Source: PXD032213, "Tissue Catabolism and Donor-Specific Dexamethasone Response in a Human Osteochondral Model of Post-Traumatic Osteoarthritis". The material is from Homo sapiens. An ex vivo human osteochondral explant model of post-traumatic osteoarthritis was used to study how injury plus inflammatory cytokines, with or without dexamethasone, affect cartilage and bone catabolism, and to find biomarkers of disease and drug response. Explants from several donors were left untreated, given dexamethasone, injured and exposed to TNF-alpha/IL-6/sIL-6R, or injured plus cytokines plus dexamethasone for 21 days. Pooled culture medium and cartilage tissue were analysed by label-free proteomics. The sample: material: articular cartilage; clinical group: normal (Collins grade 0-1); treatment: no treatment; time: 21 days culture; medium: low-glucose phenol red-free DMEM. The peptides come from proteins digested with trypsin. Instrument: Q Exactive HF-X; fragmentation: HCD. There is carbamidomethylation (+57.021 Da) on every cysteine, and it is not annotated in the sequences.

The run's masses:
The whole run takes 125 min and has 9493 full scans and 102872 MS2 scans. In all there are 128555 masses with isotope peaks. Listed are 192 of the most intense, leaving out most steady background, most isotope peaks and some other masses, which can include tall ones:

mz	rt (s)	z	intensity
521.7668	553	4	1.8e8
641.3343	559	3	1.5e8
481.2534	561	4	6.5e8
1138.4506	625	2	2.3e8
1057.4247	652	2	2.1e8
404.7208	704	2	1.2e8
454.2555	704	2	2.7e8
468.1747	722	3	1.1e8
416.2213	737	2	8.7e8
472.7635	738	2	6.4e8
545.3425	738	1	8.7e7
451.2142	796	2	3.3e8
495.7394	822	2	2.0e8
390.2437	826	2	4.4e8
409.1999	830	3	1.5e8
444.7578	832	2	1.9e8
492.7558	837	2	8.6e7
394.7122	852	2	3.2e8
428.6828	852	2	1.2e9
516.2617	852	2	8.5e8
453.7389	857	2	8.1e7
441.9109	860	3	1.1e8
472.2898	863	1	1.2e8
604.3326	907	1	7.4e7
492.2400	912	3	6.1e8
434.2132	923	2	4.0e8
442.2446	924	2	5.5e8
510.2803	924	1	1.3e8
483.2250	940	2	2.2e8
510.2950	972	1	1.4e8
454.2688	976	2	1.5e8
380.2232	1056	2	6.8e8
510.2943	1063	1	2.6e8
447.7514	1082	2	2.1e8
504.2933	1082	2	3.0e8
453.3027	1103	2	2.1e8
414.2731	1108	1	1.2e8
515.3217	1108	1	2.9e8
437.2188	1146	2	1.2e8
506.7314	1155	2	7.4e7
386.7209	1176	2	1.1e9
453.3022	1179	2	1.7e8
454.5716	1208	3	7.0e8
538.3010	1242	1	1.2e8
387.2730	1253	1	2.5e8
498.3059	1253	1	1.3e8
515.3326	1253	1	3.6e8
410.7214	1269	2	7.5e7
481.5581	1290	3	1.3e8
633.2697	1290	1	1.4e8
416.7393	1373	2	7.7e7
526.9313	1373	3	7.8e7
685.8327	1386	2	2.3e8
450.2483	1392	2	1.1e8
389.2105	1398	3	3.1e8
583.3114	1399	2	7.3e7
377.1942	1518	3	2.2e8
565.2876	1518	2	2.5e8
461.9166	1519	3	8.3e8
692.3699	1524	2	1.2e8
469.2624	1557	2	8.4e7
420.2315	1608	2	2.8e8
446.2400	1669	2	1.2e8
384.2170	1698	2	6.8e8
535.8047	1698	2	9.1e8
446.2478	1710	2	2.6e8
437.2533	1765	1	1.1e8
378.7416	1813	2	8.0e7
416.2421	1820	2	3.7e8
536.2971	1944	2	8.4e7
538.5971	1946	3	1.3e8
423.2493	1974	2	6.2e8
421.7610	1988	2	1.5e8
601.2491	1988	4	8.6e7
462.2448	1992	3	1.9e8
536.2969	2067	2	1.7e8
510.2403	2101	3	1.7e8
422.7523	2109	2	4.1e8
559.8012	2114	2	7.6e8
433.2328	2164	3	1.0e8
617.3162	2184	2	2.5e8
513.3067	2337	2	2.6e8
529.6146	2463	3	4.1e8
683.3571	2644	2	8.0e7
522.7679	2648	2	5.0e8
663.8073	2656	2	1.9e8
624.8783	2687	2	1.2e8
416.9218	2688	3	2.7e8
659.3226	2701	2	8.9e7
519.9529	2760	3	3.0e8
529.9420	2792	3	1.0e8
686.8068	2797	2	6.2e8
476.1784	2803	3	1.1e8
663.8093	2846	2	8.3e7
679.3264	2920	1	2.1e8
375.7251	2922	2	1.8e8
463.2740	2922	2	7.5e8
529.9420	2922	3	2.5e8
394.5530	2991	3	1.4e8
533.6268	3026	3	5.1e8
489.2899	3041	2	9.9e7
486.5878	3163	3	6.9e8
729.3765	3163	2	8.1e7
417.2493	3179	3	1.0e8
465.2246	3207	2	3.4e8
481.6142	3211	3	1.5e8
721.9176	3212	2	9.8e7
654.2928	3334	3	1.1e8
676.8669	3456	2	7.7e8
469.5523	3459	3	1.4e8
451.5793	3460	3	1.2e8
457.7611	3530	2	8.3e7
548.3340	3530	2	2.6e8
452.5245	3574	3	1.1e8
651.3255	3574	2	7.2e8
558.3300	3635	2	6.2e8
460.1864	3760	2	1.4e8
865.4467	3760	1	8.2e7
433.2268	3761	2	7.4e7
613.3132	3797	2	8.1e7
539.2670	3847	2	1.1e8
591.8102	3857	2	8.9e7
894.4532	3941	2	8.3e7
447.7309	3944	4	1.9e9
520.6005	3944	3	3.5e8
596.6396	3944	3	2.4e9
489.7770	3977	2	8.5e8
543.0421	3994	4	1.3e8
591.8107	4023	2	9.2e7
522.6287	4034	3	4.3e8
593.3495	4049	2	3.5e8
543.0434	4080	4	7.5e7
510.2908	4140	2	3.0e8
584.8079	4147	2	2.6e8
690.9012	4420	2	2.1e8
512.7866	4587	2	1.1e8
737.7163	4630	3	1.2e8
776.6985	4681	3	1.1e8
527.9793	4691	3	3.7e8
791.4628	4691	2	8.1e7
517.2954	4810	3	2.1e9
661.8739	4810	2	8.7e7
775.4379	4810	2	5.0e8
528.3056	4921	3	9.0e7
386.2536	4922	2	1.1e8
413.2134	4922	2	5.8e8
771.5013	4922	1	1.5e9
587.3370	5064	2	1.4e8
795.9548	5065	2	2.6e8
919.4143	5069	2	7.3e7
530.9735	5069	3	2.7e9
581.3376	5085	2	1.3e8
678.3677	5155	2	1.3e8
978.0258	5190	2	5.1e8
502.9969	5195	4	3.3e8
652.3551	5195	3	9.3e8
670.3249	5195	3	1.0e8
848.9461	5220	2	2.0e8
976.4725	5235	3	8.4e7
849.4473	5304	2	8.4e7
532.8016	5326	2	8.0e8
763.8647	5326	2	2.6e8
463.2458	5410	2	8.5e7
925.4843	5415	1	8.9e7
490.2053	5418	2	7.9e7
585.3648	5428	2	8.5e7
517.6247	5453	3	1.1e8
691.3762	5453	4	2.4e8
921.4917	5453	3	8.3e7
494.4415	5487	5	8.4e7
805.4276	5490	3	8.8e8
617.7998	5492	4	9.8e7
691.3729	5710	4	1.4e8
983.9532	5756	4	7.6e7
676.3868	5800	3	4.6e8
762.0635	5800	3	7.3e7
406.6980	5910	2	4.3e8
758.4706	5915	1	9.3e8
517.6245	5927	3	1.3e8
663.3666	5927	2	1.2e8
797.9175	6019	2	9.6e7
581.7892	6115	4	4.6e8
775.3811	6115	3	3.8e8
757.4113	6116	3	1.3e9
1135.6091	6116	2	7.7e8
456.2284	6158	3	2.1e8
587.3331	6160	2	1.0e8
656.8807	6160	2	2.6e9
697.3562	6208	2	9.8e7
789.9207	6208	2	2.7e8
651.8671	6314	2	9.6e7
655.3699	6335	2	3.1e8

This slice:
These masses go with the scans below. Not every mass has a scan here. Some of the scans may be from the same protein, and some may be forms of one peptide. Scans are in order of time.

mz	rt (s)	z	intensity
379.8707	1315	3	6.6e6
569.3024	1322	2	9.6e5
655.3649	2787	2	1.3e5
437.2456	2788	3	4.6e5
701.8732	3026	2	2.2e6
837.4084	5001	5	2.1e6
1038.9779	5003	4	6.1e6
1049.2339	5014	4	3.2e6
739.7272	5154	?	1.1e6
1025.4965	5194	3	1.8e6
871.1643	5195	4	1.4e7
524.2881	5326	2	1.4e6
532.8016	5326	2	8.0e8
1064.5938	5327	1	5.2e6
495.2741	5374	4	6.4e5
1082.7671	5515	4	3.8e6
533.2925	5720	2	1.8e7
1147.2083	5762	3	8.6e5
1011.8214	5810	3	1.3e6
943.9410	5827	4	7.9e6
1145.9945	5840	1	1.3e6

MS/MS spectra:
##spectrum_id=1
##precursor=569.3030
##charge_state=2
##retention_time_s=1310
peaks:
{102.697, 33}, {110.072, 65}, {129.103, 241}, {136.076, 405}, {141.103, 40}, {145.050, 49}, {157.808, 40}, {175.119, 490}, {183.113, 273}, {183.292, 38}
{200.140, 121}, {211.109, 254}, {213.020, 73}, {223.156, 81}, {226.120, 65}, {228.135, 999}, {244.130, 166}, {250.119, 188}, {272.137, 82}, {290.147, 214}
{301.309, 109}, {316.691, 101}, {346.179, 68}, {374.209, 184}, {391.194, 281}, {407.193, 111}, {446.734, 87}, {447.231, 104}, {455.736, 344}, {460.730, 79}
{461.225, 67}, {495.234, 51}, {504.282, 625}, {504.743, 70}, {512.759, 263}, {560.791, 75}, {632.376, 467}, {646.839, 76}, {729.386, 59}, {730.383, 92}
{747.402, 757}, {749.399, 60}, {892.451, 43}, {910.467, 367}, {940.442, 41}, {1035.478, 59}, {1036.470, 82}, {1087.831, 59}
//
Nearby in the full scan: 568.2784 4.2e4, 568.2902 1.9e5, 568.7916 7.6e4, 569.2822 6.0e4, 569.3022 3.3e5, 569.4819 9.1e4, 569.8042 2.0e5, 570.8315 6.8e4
Fragment matches: Y immonium at 136.076; y1 at 175.119; a2 at 200.140; b2-NH3 at 211.109; b2 at 228.135; y4-NH3++ at 244.130; y2-H2O at 272.137; y2 at 290.147; y5++ at 316.691; b6++ at 374.209; b3 at 391.194; internal YN(+0.98)K at 407.193; y7-H2O++ at 446.734; y7++ at 455.736; y4 at 504.282; y8++ at 512.759; p-NH3++ at 560.791; y5 at 632.376; b6-NH3 at 730.383; b6 at 747.402; y7-H2O at 892.451; y7 at 910.467
Proposed peptide: LNYN(+0.98)KLTDR
Assignment confidence: almost certain
Runners-up: none close

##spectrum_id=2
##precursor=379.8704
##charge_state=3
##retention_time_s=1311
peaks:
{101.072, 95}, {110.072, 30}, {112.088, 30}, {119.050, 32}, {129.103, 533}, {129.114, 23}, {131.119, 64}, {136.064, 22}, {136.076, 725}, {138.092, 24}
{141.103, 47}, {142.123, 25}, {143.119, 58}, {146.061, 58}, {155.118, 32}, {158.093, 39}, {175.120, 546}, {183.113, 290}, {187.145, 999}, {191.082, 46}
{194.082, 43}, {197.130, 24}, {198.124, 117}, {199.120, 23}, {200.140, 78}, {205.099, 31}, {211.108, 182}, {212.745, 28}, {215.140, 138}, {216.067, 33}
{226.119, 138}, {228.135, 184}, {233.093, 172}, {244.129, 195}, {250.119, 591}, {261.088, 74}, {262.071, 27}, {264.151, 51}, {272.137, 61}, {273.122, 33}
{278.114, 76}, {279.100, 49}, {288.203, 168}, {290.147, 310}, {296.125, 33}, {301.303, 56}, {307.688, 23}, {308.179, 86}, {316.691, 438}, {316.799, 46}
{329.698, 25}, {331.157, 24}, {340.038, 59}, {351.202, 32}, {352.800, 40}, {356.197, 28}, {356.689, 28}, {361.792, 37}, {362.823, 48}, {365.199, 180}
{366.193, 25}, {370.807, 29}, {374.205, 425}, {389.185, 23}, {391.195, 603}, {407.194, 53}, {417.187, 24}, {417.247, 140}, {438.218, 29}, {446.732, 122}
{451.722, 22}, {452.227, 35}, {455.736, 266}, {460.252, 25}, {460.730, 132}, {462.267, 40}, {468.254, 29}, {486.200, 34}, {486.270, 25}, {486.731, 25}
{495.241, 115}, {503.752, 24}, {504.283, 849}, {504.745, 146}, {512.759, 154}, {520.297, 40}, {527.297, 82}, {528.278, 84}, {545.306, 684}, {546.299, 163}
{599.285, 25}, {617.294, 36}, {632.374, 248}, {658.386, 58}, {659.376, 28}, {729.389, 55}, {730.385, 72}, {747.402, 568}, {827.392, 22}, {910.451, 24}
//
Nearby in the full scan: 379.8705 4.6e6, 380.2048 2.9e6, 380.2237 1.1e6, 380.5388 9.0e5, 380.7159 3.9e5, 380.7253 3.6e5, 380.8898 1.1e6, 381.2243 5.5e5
The same neutral mass as scan 1, at another charge and at about the same time. The peaks in common include scan 1's b6++, y1, y2, y4, y5, y5++, y7++ and y8++.
Fragment matches: R-NH3 immonium at 112.088; R immonium at 129.114; Y immonium at 136.076; y1-NH3 at 158.093; y1 at 175.120; internal LT-CO at 187.145; internal LT-H2O at 197.130; a2 at 200.140; b2-NH3 at 211.108; internal LT at 215.140; b2 at 228.135; y4-NH3++ at 244.129; internal NY-CO at 250.119; y2-H2O at 272.137; y2-NH3 at 273.122; internal NY at 278.114; internal YN(+0.98) at 279.100; y2 at 290.147; y5-H2O++ at 307.688; y5-NH3++ at 308.179; y5++ at 316.691; b6-H2O++ at 365.199; b6++ at 374.205; b3 at 391.195; internal YN(+0.98)K at 407.194; y7-H2O++ at 446.732; y7++ at 455.736; y4-H2O at 486.270; y8-H2O++ at 503.752; y4 at 504.283; y8++ at 512.759; b5-NH3 at 617.294; y5 at 632.374; b6-H2O at 729.389; b6-NH3 at 730.385; b6 at 747.402
Proposed peptide: LNYN(+0.98)KLTDR
Assignment confidence: almost certain
Runners-up: none close

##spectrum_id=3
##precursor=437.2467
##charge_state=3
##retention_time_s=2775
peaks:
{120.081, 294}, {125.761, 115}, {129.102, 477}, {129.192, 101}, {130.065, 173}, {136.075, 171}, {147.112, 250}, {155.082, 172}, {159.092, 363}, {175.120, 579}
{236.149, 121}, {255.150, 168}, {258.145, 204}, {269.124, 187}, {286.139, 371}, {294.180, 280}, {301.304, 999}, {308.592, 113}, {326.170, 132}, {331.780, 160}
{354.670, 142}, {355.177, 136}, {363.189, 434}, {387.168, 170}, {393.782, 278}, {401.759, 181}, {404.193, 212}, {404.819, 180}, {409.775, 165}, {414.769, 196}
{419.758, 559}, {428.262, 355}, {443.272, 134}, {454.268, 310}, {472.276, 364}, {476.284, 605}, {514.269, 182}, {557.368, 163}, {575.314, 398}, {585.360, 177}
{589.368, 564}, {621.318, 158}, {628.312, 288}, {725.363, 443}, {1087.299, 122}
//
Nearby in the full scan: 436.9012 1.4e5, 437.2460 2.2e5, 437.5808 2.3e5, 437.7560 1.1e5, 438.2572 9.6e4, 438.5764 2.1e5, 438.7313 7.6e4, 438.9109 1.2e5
Fragment matches: F immonium at 120.081; y1-H2O at 129.102; Y immonium at 136.075; y1 at 147.112; internal PNG at 269.124; y2 at 294.180; y6-NH3++ at 354.670; y6++ at 363.189; b4-H2O at 454.268; b4 at 472.276; y4 at 514.269; a5 at 557.368; b5 at 585.360; y5 at 628.312; y6 at 725.363
Proposed peptide: KIETIPNGYFK
Assignment confidence: almost certain
Runners-up: none close

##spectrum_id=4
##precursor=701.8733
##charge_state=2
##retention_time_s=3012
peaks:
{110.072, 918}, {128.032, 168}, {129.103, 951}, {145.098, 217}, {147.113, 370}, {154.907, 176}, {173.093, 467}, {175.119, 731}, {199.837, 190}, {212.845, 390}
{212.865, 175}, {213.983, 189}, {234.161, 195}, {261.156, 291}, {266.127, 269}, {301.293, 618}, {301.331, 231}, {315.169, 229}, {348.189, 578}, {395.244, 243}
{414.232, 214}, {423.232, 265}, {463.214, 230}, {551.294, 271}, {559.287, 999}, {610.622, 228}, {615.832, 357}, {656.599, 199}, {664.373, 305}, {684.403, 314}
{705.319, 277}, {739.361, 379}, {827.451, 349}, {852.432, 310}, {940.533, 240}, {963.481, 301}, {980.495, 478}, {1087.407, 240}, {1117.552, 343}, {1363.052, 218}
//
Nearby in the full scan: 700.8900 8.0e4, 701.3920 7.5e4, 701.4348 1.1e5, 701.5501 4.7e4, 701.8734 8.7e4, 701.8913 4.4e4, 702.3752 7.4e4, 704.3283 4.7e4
Fragment matches: H immonium at 110.072; y1-H2O at 129.103; a2 at 145.098; y1 at 147.113; b2 at 173.093; y2 at 261.156; internal HQ at 266.127; y3 at 348.189; a4 at 395.244; b7++ at 414.232; b4 at 423.232; y4 at 463.214; b5 at 551.294; y9++ at 559.287; y10++ at 615.832; b6 at 664.373; y6 at 739.361; b7 at 827.451; y7 at 852.432; b8 at 940.533; y8-NH3 at 963.481; y8 at 980.495; y9 at 1117.552
Proposed peptide: TAIHQLYLDSNK
Assignment confidence: almost certain
Runners-up: none close

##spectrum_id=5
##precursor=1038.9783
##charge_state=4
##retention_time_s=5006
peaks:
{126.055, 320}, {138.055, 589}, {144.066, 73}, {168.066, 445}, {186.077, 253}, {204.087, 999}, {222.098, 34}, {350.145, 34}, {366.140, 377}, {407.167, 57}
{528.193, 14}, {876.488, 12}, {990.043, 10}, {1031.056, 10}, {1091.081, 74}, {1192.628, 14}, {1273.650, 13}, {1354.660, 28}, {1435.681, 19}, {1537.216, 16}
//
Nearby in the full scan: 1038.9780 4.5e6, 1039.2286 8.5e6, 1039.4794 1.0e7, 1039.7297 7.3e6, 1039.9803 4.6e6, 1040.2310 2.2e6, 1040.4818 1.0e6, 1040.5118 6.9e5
Fragment matches: none made
Proposed peptide: unidentified

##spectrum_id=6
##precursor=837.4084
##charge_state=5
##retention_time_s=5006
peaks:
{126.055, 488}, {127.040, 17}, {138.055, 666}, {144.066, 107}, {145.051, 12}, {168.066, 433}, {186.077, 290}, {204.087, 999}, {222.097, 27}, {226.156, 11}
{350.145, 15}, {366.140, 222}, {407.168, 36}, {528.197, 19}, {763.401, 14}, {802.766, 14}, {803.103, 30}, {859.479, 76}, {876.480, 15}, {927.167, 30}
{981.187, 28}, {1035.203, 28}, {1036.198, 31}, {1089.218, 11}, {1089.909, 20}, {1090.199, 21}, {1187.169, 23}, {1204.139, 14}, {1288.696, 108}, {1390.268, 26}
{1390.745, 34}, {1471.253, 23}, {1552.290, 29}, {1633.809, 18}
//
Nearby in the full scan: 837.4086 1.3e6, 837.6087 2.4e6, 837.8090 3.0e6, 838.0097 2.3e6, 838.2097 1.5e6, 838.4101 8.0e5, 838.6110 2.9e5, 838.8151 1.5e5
Fragment matches: none made
Proposed peptide: unassigned

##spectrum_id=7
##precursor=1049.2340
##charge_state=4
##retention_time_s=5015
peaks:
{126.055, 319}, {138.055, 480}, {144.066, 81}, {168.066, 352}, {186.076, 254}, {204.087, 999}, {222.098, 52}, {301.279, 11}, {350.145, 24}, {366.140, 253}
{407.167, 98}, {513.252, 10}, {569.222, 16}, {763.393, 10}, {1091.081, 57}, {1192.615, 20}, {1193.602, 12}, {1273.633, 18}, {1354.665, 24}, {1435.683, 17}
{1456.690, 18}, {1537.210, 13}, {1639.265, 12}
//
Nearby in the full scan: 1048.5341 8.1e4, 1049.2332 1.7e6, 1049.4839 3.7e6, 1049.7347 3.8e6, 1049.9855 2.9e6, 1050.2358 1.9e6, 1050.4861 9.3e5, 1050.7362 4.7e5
Fragment matches: none made
Proposed peptide: no peptide assigned

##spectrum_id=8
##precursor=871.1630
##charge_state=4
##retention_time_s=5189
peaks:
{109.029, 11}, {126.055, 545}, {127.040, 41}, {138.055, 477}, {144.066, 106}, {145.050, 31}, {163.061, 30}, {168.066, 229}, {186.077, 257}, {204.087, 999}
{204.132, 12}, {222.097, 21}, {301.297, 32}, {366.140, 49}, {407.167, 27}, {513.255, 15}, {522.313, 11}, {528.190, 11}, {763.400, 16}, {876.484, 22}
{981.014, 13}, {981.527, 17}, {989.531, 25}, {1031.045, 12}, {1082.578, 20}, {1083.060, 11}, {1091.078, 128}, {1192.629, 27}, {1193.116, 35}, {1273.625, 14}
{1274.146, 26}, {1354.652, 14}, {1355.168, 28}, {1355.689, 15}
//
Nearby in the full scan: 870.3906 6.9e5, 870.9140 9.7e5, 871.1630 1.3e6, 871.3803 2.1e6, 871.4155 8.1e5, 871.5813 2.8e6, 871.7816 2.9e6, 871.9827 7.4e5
Fragment matches: none made
Proposed peptide: unassigned

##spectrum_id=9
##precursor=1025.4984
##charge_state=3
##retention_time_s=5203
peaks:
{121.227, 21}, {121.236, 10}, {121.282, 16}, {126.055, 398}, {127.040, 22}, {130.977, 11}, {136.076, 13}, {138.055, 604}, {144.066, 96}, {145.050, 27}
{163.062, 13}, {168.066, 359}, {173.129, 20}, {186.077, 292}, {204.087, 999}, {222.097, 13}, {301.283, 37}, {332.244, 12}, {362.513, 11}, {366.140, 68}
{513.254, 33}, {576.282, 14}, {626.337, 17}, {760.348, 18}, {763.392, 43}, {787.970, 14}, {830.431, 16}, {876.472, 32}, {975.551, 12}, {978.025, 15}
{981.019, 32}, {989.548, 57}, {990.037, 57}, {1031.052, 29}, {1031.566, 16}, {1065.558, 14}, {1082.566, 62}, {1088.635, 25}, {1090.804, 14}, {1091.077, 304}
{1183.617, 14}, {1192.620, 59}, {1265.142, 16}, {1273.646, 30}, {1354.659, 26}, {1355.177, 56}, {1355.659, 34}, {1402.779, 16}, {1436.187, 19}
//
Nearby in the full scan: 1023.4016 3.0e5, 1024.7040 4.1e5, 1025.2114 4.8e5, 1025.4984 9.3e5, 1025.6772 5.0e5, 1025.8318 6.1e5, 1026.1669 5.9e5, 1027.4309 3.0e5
Fragment matches: oxonium HexNAc fragment at 138.055; oxonium HexNAc fragment at 144.066; oxonium HexNAc-2H2O at 168.066; oxonium HexNAc-H2O at 186.077; oxonium HexNAc at 204.087; oxonium HexHexNAc at 366.140; y4 at 513.254; b5 at 576.282; y5 at 626.337; y6 at 763.392; y7 at 876.472; y8 at 975.551; Y0++ at 989.548; y9 at 1088.635; Y1++ at 1091.077; Y2++ at 1192.620; Y3++ at 1273.646; Y4++ at 1354.659; y12 at 1402.779
Proposed peptide: NSFN(+1095.40)ISNLLVLHLSHNR picked at isotope +1
Assignment confidence: highly likely
Runners-up: none close

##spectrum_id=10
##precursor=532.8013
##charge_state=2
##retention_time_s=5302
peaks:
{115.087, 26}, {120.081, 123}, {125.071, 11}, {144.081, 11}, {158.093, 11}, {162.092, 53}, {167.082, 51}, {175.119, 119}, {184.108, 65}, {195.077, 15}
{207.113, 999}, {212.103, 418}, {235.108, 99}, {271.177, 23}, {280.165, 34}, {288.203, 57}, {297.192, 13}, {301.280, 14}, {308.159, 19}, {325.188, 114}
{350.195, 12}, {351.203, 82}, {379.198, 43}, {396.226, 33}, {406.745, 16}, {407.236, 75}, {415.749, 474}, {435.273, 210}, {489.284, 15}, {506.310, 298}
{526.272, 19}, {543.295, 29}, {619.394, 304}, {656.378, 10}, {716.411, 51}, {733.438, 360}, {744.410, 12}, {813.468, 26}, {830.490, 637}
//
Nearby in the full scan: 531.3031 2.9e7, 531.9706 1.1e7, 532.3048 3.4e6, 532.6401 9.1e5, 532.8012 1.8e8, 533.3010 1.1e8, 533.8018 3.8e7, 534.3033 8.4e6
Fragment matches: F immonium at 120.081; y1-NH3 at 158.093; y1 at 175.119; internal PN-CO at 184.108; a2 at 207.113; internal PN at 212.103; b2 at 235.108; y2-NH3 at 271.177; y2 at 288.203; internal PNL at 325.188; internal PNLA at 396.226; y7-NH3++ at 407.236; y7++ at 415.749; y3 at 435.273; y8++ at 489.284; y4 at 506.310; internal PNLAF at 543.295; y5 at 619.394; internal PNLAFI at 656.378; y6-NH3 at 716.411; y6 at 733.438; y7-NH3 at 813.468; y7 at 830.490
Proposed peptide: SFPNLAFIR
Assignment confidence: almost certain
Runners-up: none close

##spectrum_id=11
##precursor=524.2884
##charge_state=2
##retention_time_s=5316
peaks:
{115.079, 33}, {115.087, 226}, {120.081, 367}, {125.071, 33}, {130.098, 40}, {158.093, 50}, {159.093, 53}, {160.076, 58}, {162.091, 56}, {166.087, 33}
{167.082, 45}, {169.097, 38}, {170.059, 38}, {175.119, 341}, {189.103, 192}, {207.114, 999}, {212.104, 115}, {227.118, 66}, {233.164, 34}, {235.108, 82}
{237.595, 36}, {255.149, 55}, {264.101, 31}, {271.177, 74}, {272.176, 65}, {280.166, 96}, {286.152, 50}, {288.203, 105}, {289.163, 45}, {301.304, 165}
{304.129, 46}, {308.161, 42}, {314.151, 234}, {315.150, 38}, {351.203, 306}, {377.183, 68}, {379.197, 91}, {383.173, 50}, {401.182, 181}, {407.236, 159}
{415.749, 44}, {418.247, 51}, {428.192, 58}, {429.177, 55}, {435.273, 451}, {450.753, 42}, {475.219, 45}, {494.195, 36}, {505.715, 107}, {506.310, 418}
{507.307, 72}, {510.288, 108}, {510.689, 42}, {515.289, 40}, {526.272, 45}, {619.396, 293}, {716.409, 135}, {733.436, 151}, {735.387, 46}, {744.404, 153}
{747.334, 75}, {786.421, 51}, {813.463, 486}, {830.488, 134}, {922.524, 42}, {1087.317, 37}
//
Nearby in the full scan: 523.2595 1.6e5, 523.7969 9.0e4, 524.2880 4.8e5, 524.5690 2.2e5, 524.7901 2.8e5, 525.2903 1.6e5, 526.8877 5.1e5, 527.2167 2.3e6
Fragment matches: none made
Proposed peptide: no confident match

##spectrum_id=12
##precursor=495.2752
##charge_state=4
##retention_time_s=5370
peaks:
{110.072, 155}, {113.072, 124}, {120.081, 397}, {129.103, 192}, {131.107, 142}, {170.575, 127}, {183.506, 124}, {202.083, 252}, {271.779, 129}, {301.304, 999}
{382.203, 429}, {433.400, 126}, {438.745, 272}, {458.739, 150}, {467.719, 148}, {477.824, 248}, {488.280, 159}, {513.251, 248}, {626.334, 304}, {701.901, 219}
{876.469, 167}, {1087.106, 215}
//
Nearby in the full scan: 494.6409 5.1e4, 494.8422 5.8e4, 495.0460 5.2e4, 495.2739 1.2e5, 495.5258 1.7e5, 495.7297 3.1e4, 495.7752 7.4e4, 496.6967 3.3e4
Fragment matches: H immonium at 110.072; F immonium at 120.081; b2 at 202.083; y6++ at 382.203; y7++ at 438.745; y8++ at 488.280; y4 at 513.251; y5 at 626.334; y12++ at 701.901
Proposed peptide: NSFNISNLLVLHLSHNR
Assignment confidence: highly likely
Runners-up: none close

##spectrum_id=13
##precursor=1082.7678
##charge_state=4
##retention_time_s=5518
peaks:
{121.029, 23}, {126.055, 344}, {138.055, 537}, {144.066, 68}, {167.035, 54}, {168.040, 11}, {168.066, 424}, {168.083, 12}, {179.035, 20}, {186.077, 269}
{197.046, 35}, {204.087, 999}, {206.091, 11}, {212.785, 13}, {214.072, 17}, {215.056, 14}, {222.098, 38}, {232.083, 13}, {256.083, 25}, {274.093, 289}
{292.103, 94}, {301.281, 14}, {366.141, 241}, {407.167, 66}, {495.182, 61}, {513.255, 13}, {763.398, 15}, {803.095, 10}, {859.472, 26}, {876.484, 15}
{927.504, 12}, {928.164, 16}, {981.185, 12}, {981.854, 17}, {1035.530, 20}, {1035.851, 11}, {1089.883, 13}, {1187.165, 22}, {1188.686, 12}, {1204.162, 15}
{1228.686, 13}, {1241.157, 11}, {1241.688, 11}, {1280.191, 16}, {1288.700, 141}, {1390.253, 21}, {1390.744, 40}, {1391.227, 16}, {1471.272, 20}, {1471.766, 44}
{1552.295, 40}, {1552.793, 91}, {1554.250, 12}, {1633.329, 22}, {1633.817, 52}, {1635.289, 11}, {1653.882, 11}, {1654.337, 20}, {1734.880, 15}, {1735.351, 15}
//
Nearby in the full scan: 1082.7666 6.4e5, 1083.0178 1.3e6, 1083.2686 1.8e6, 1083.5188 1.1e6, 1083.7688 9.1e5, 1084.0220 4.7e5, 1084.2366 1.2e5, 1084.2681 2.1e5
Fragment matches: none made
Proposed peptide: no peptide assigned

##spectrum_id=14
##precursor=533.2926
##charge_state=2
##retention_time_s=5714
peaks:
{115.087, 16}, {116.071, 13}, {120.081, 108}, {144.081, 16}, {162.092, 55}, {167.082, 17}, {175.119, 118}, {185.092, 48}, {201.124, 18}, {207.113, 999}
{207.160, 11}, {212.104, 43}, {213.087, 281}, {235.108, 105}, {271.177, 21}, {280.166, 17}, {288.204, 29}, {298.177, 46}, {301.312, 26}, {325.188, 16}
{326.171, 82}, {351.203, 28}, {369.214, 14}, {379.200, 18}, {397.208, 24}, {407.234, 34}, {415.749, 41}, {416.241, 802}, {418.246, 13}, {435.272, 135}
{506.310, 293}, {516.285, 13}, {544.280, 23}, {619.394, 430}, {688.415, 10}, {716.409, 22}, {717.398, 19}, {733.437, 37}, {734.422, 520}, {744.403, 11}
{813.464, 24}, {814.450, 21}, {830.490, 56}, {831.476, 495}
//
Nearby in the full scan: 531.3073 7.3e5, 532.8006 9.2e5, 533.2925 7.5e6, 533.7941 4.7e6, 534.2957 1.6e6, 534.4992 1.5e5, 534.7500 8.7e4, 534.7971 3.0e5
Compared with scan 10, the neutral mass is about 0.98 Da heavier. Recurring here: scan 10's b2, y1, y2, y3, y4 and y5. Moved by the same mass, divided by the ion's charge: scan 10's y6 to 734.422, y7 to 831.476, y7++ to 416.241.
Fragment matches: F immonium at 120.081; y1 at 175.119; internal PN(+0.98)-CO at 185.092; a2 at 207.113; internal PN(+0.98) at 213.087; b2 at 235.108; y2-NH3 at 271.177; y2 at 288.204; internal PN(+0.98)L at 326.171; internal PN(+0.98)LA at 397.208; y7++ at 416.241; y3-NH3 at 418.246; y3 at 435.272; y4 at 506.310; internal PN(+0.98)LAF at 544.280; y5 at 619.394; y6-NH3 at 717.398; y6 at 734.422; y7-NH3 at 814.450; y7 at 831.476
Proposed peptide: SFPN(+0.98)LAFIR
Assignment confidence: almost certain
Runners-up: none close

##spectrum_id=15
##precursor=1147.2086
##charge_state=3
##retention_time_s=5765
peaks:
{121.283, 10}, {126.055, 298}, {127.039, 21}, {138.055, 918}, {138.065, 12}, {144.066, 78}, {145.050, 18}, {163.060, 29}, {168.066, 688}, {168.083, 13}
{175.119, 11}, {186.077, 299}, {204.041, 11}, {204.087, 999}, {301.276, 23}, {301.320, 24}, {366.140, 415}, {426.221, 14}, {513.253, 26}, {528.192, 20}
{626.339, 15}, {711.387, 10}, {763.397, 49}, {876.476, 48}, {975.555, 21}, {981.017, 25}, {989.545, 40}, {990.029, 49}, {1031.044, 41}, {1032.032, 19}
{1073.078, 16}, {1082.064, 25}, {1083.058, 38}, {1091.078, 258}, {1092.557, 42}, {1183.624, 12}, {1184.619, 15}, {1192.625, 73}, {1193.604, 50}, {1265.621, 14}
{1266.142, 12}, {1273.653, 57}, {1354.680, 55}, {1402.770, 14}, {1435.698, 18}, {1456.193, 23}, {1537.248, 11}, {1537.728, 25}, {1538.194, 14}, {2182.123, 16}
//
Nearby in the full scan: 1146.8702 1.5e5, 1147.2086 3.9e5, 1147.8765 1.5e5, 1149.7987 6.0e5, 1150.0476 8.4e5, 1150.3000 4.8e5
Fragment matches: oxonium HexNAc fragment at 138.055; oxonium HexNAc fragment at 144.066; oxonium HexNAc-2H2O at 168.066; y1 at 175.119; oxonium HexNAc-H2O at 186.077; oxonium HexNAc at 204.087; oxonium HexHexNAc at 366.140; y3 at 426.221; y4 at 513.253; oxonium Hex2HexNAc at 528.192; y5 at 626.339; y6 at 763.397; y7 at 876.476; y8 at 975.555; Y0++ at 989.545; Y1++ at 1091.078; Y2++ at 1192.625; Y3++ at 1273.653; Y4++ at 1354.680; Y5++ at 1435.698
Proposed peptide: NSFN(+1460.53)ISNLLVLHLSHNR picked at isotope +1
Assignment confidence: highly likely
Runners-up: none close

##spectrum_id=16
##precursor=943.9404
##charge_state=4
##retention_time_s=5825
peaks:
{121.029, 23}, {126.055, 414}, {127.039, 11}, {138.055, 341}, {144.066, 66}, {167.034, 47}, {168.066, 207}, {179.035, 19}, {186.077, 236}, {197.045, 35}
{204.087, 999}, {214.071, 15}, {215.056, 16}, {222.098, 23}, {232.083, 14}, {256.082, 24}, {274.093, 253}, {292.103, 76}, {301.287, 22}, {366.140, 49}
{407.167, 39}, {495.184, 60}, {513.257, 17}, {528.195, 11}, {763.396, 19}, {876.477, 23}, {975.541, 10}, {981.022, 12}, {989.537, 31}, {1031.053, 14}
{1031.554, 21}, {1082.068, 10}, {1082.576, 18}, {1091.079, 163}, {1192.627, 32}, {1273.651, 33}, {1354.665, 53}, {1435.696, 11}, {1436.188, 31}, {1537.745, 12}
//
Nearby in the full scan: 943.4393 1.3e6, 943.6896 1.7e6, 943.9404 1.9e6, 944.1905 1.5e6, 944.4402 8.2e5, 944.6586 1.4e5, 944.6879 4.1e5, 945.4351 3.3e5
Fragment matches: oxonium HexNAc fragment at 138.055; oxonium HexNAc fragment at 144.066; oxonium HexNAc-2H2O at 168.066; oxonium HexNAc-H2O at 186.077; oxonium HexNAc at 204.087; oxonium NeuAc-H2O at 274.093; oxonium NeuAc at 292.103; oxonium HexHexNAc at 366.140; y4 at 513.257; oxonium Hex2HexNAc at 528.195; y6 at 763.396; y7 at 876.477; y8 at 975.541; Y0++ at 989.537; Y1++ at 1091.079; Y2++ at 1192.627; Y3++ at 1273.651; Y4++ at 1354.665; Y5++ at 1435.696; Y5++ isotope at 1436.188
Proposed peptide: NSFN(+1792.65)ISNLLVLHLSHNR picked at isotope +2
Assignment confidence: highly likely
Runners-up: none close

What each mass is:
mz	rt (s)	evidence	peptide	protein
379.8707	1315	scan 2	LNYN(+0.98)KLTDR	PRELP
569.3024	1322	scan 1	LNYN(+0.98)KLTDR	PRELP
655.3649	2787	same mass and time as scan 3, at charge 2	KIETIPNGYFK	PRELP
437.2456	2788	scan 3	KIETIPNGYFK	PRELP
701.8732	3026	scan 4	TAIHQLYLDSNK	PRELP
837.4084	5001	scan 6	not assigned	-
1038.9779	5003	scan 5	not assigned	-
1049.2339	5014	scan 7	not assigned	-
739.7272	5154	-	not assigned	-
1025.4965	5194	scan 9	NSFN(+1095.40)ISNLLVLHLSHNR picked at isotope +1	PRELP
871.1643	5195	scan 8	not assigned	-
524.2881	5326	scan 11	not assigned	-
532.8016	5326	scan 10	SFPNLAFIR	PRELP
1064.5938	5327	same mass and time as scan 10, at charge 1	SFPNLAFIR	PRELP
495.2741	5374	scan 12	NSFNISNLLVLHLSHNR	PRELP
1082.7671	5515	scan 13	not assigned	-
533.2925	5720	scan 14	SFPN(+0.98)LAFIR	PRELP
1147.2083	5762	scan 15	NSFN(+1460.53)ISNLLVLHLSHNR picked at isotope +1	PRELP
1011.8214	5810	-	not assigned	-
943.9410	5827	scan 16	NSFN(+1792.65)ISNLLVLHLSHNR picked at isotope +2	PRELP
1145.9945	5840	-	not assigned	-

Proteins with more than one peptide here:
- Scans 1, 2, 3, 4, 9, 10, 12, 14, 15 and 16: 5 peptides of Prolargin (PRELP, P51888). These scans cover residues 242-281 and 286-302 of its 382 residues.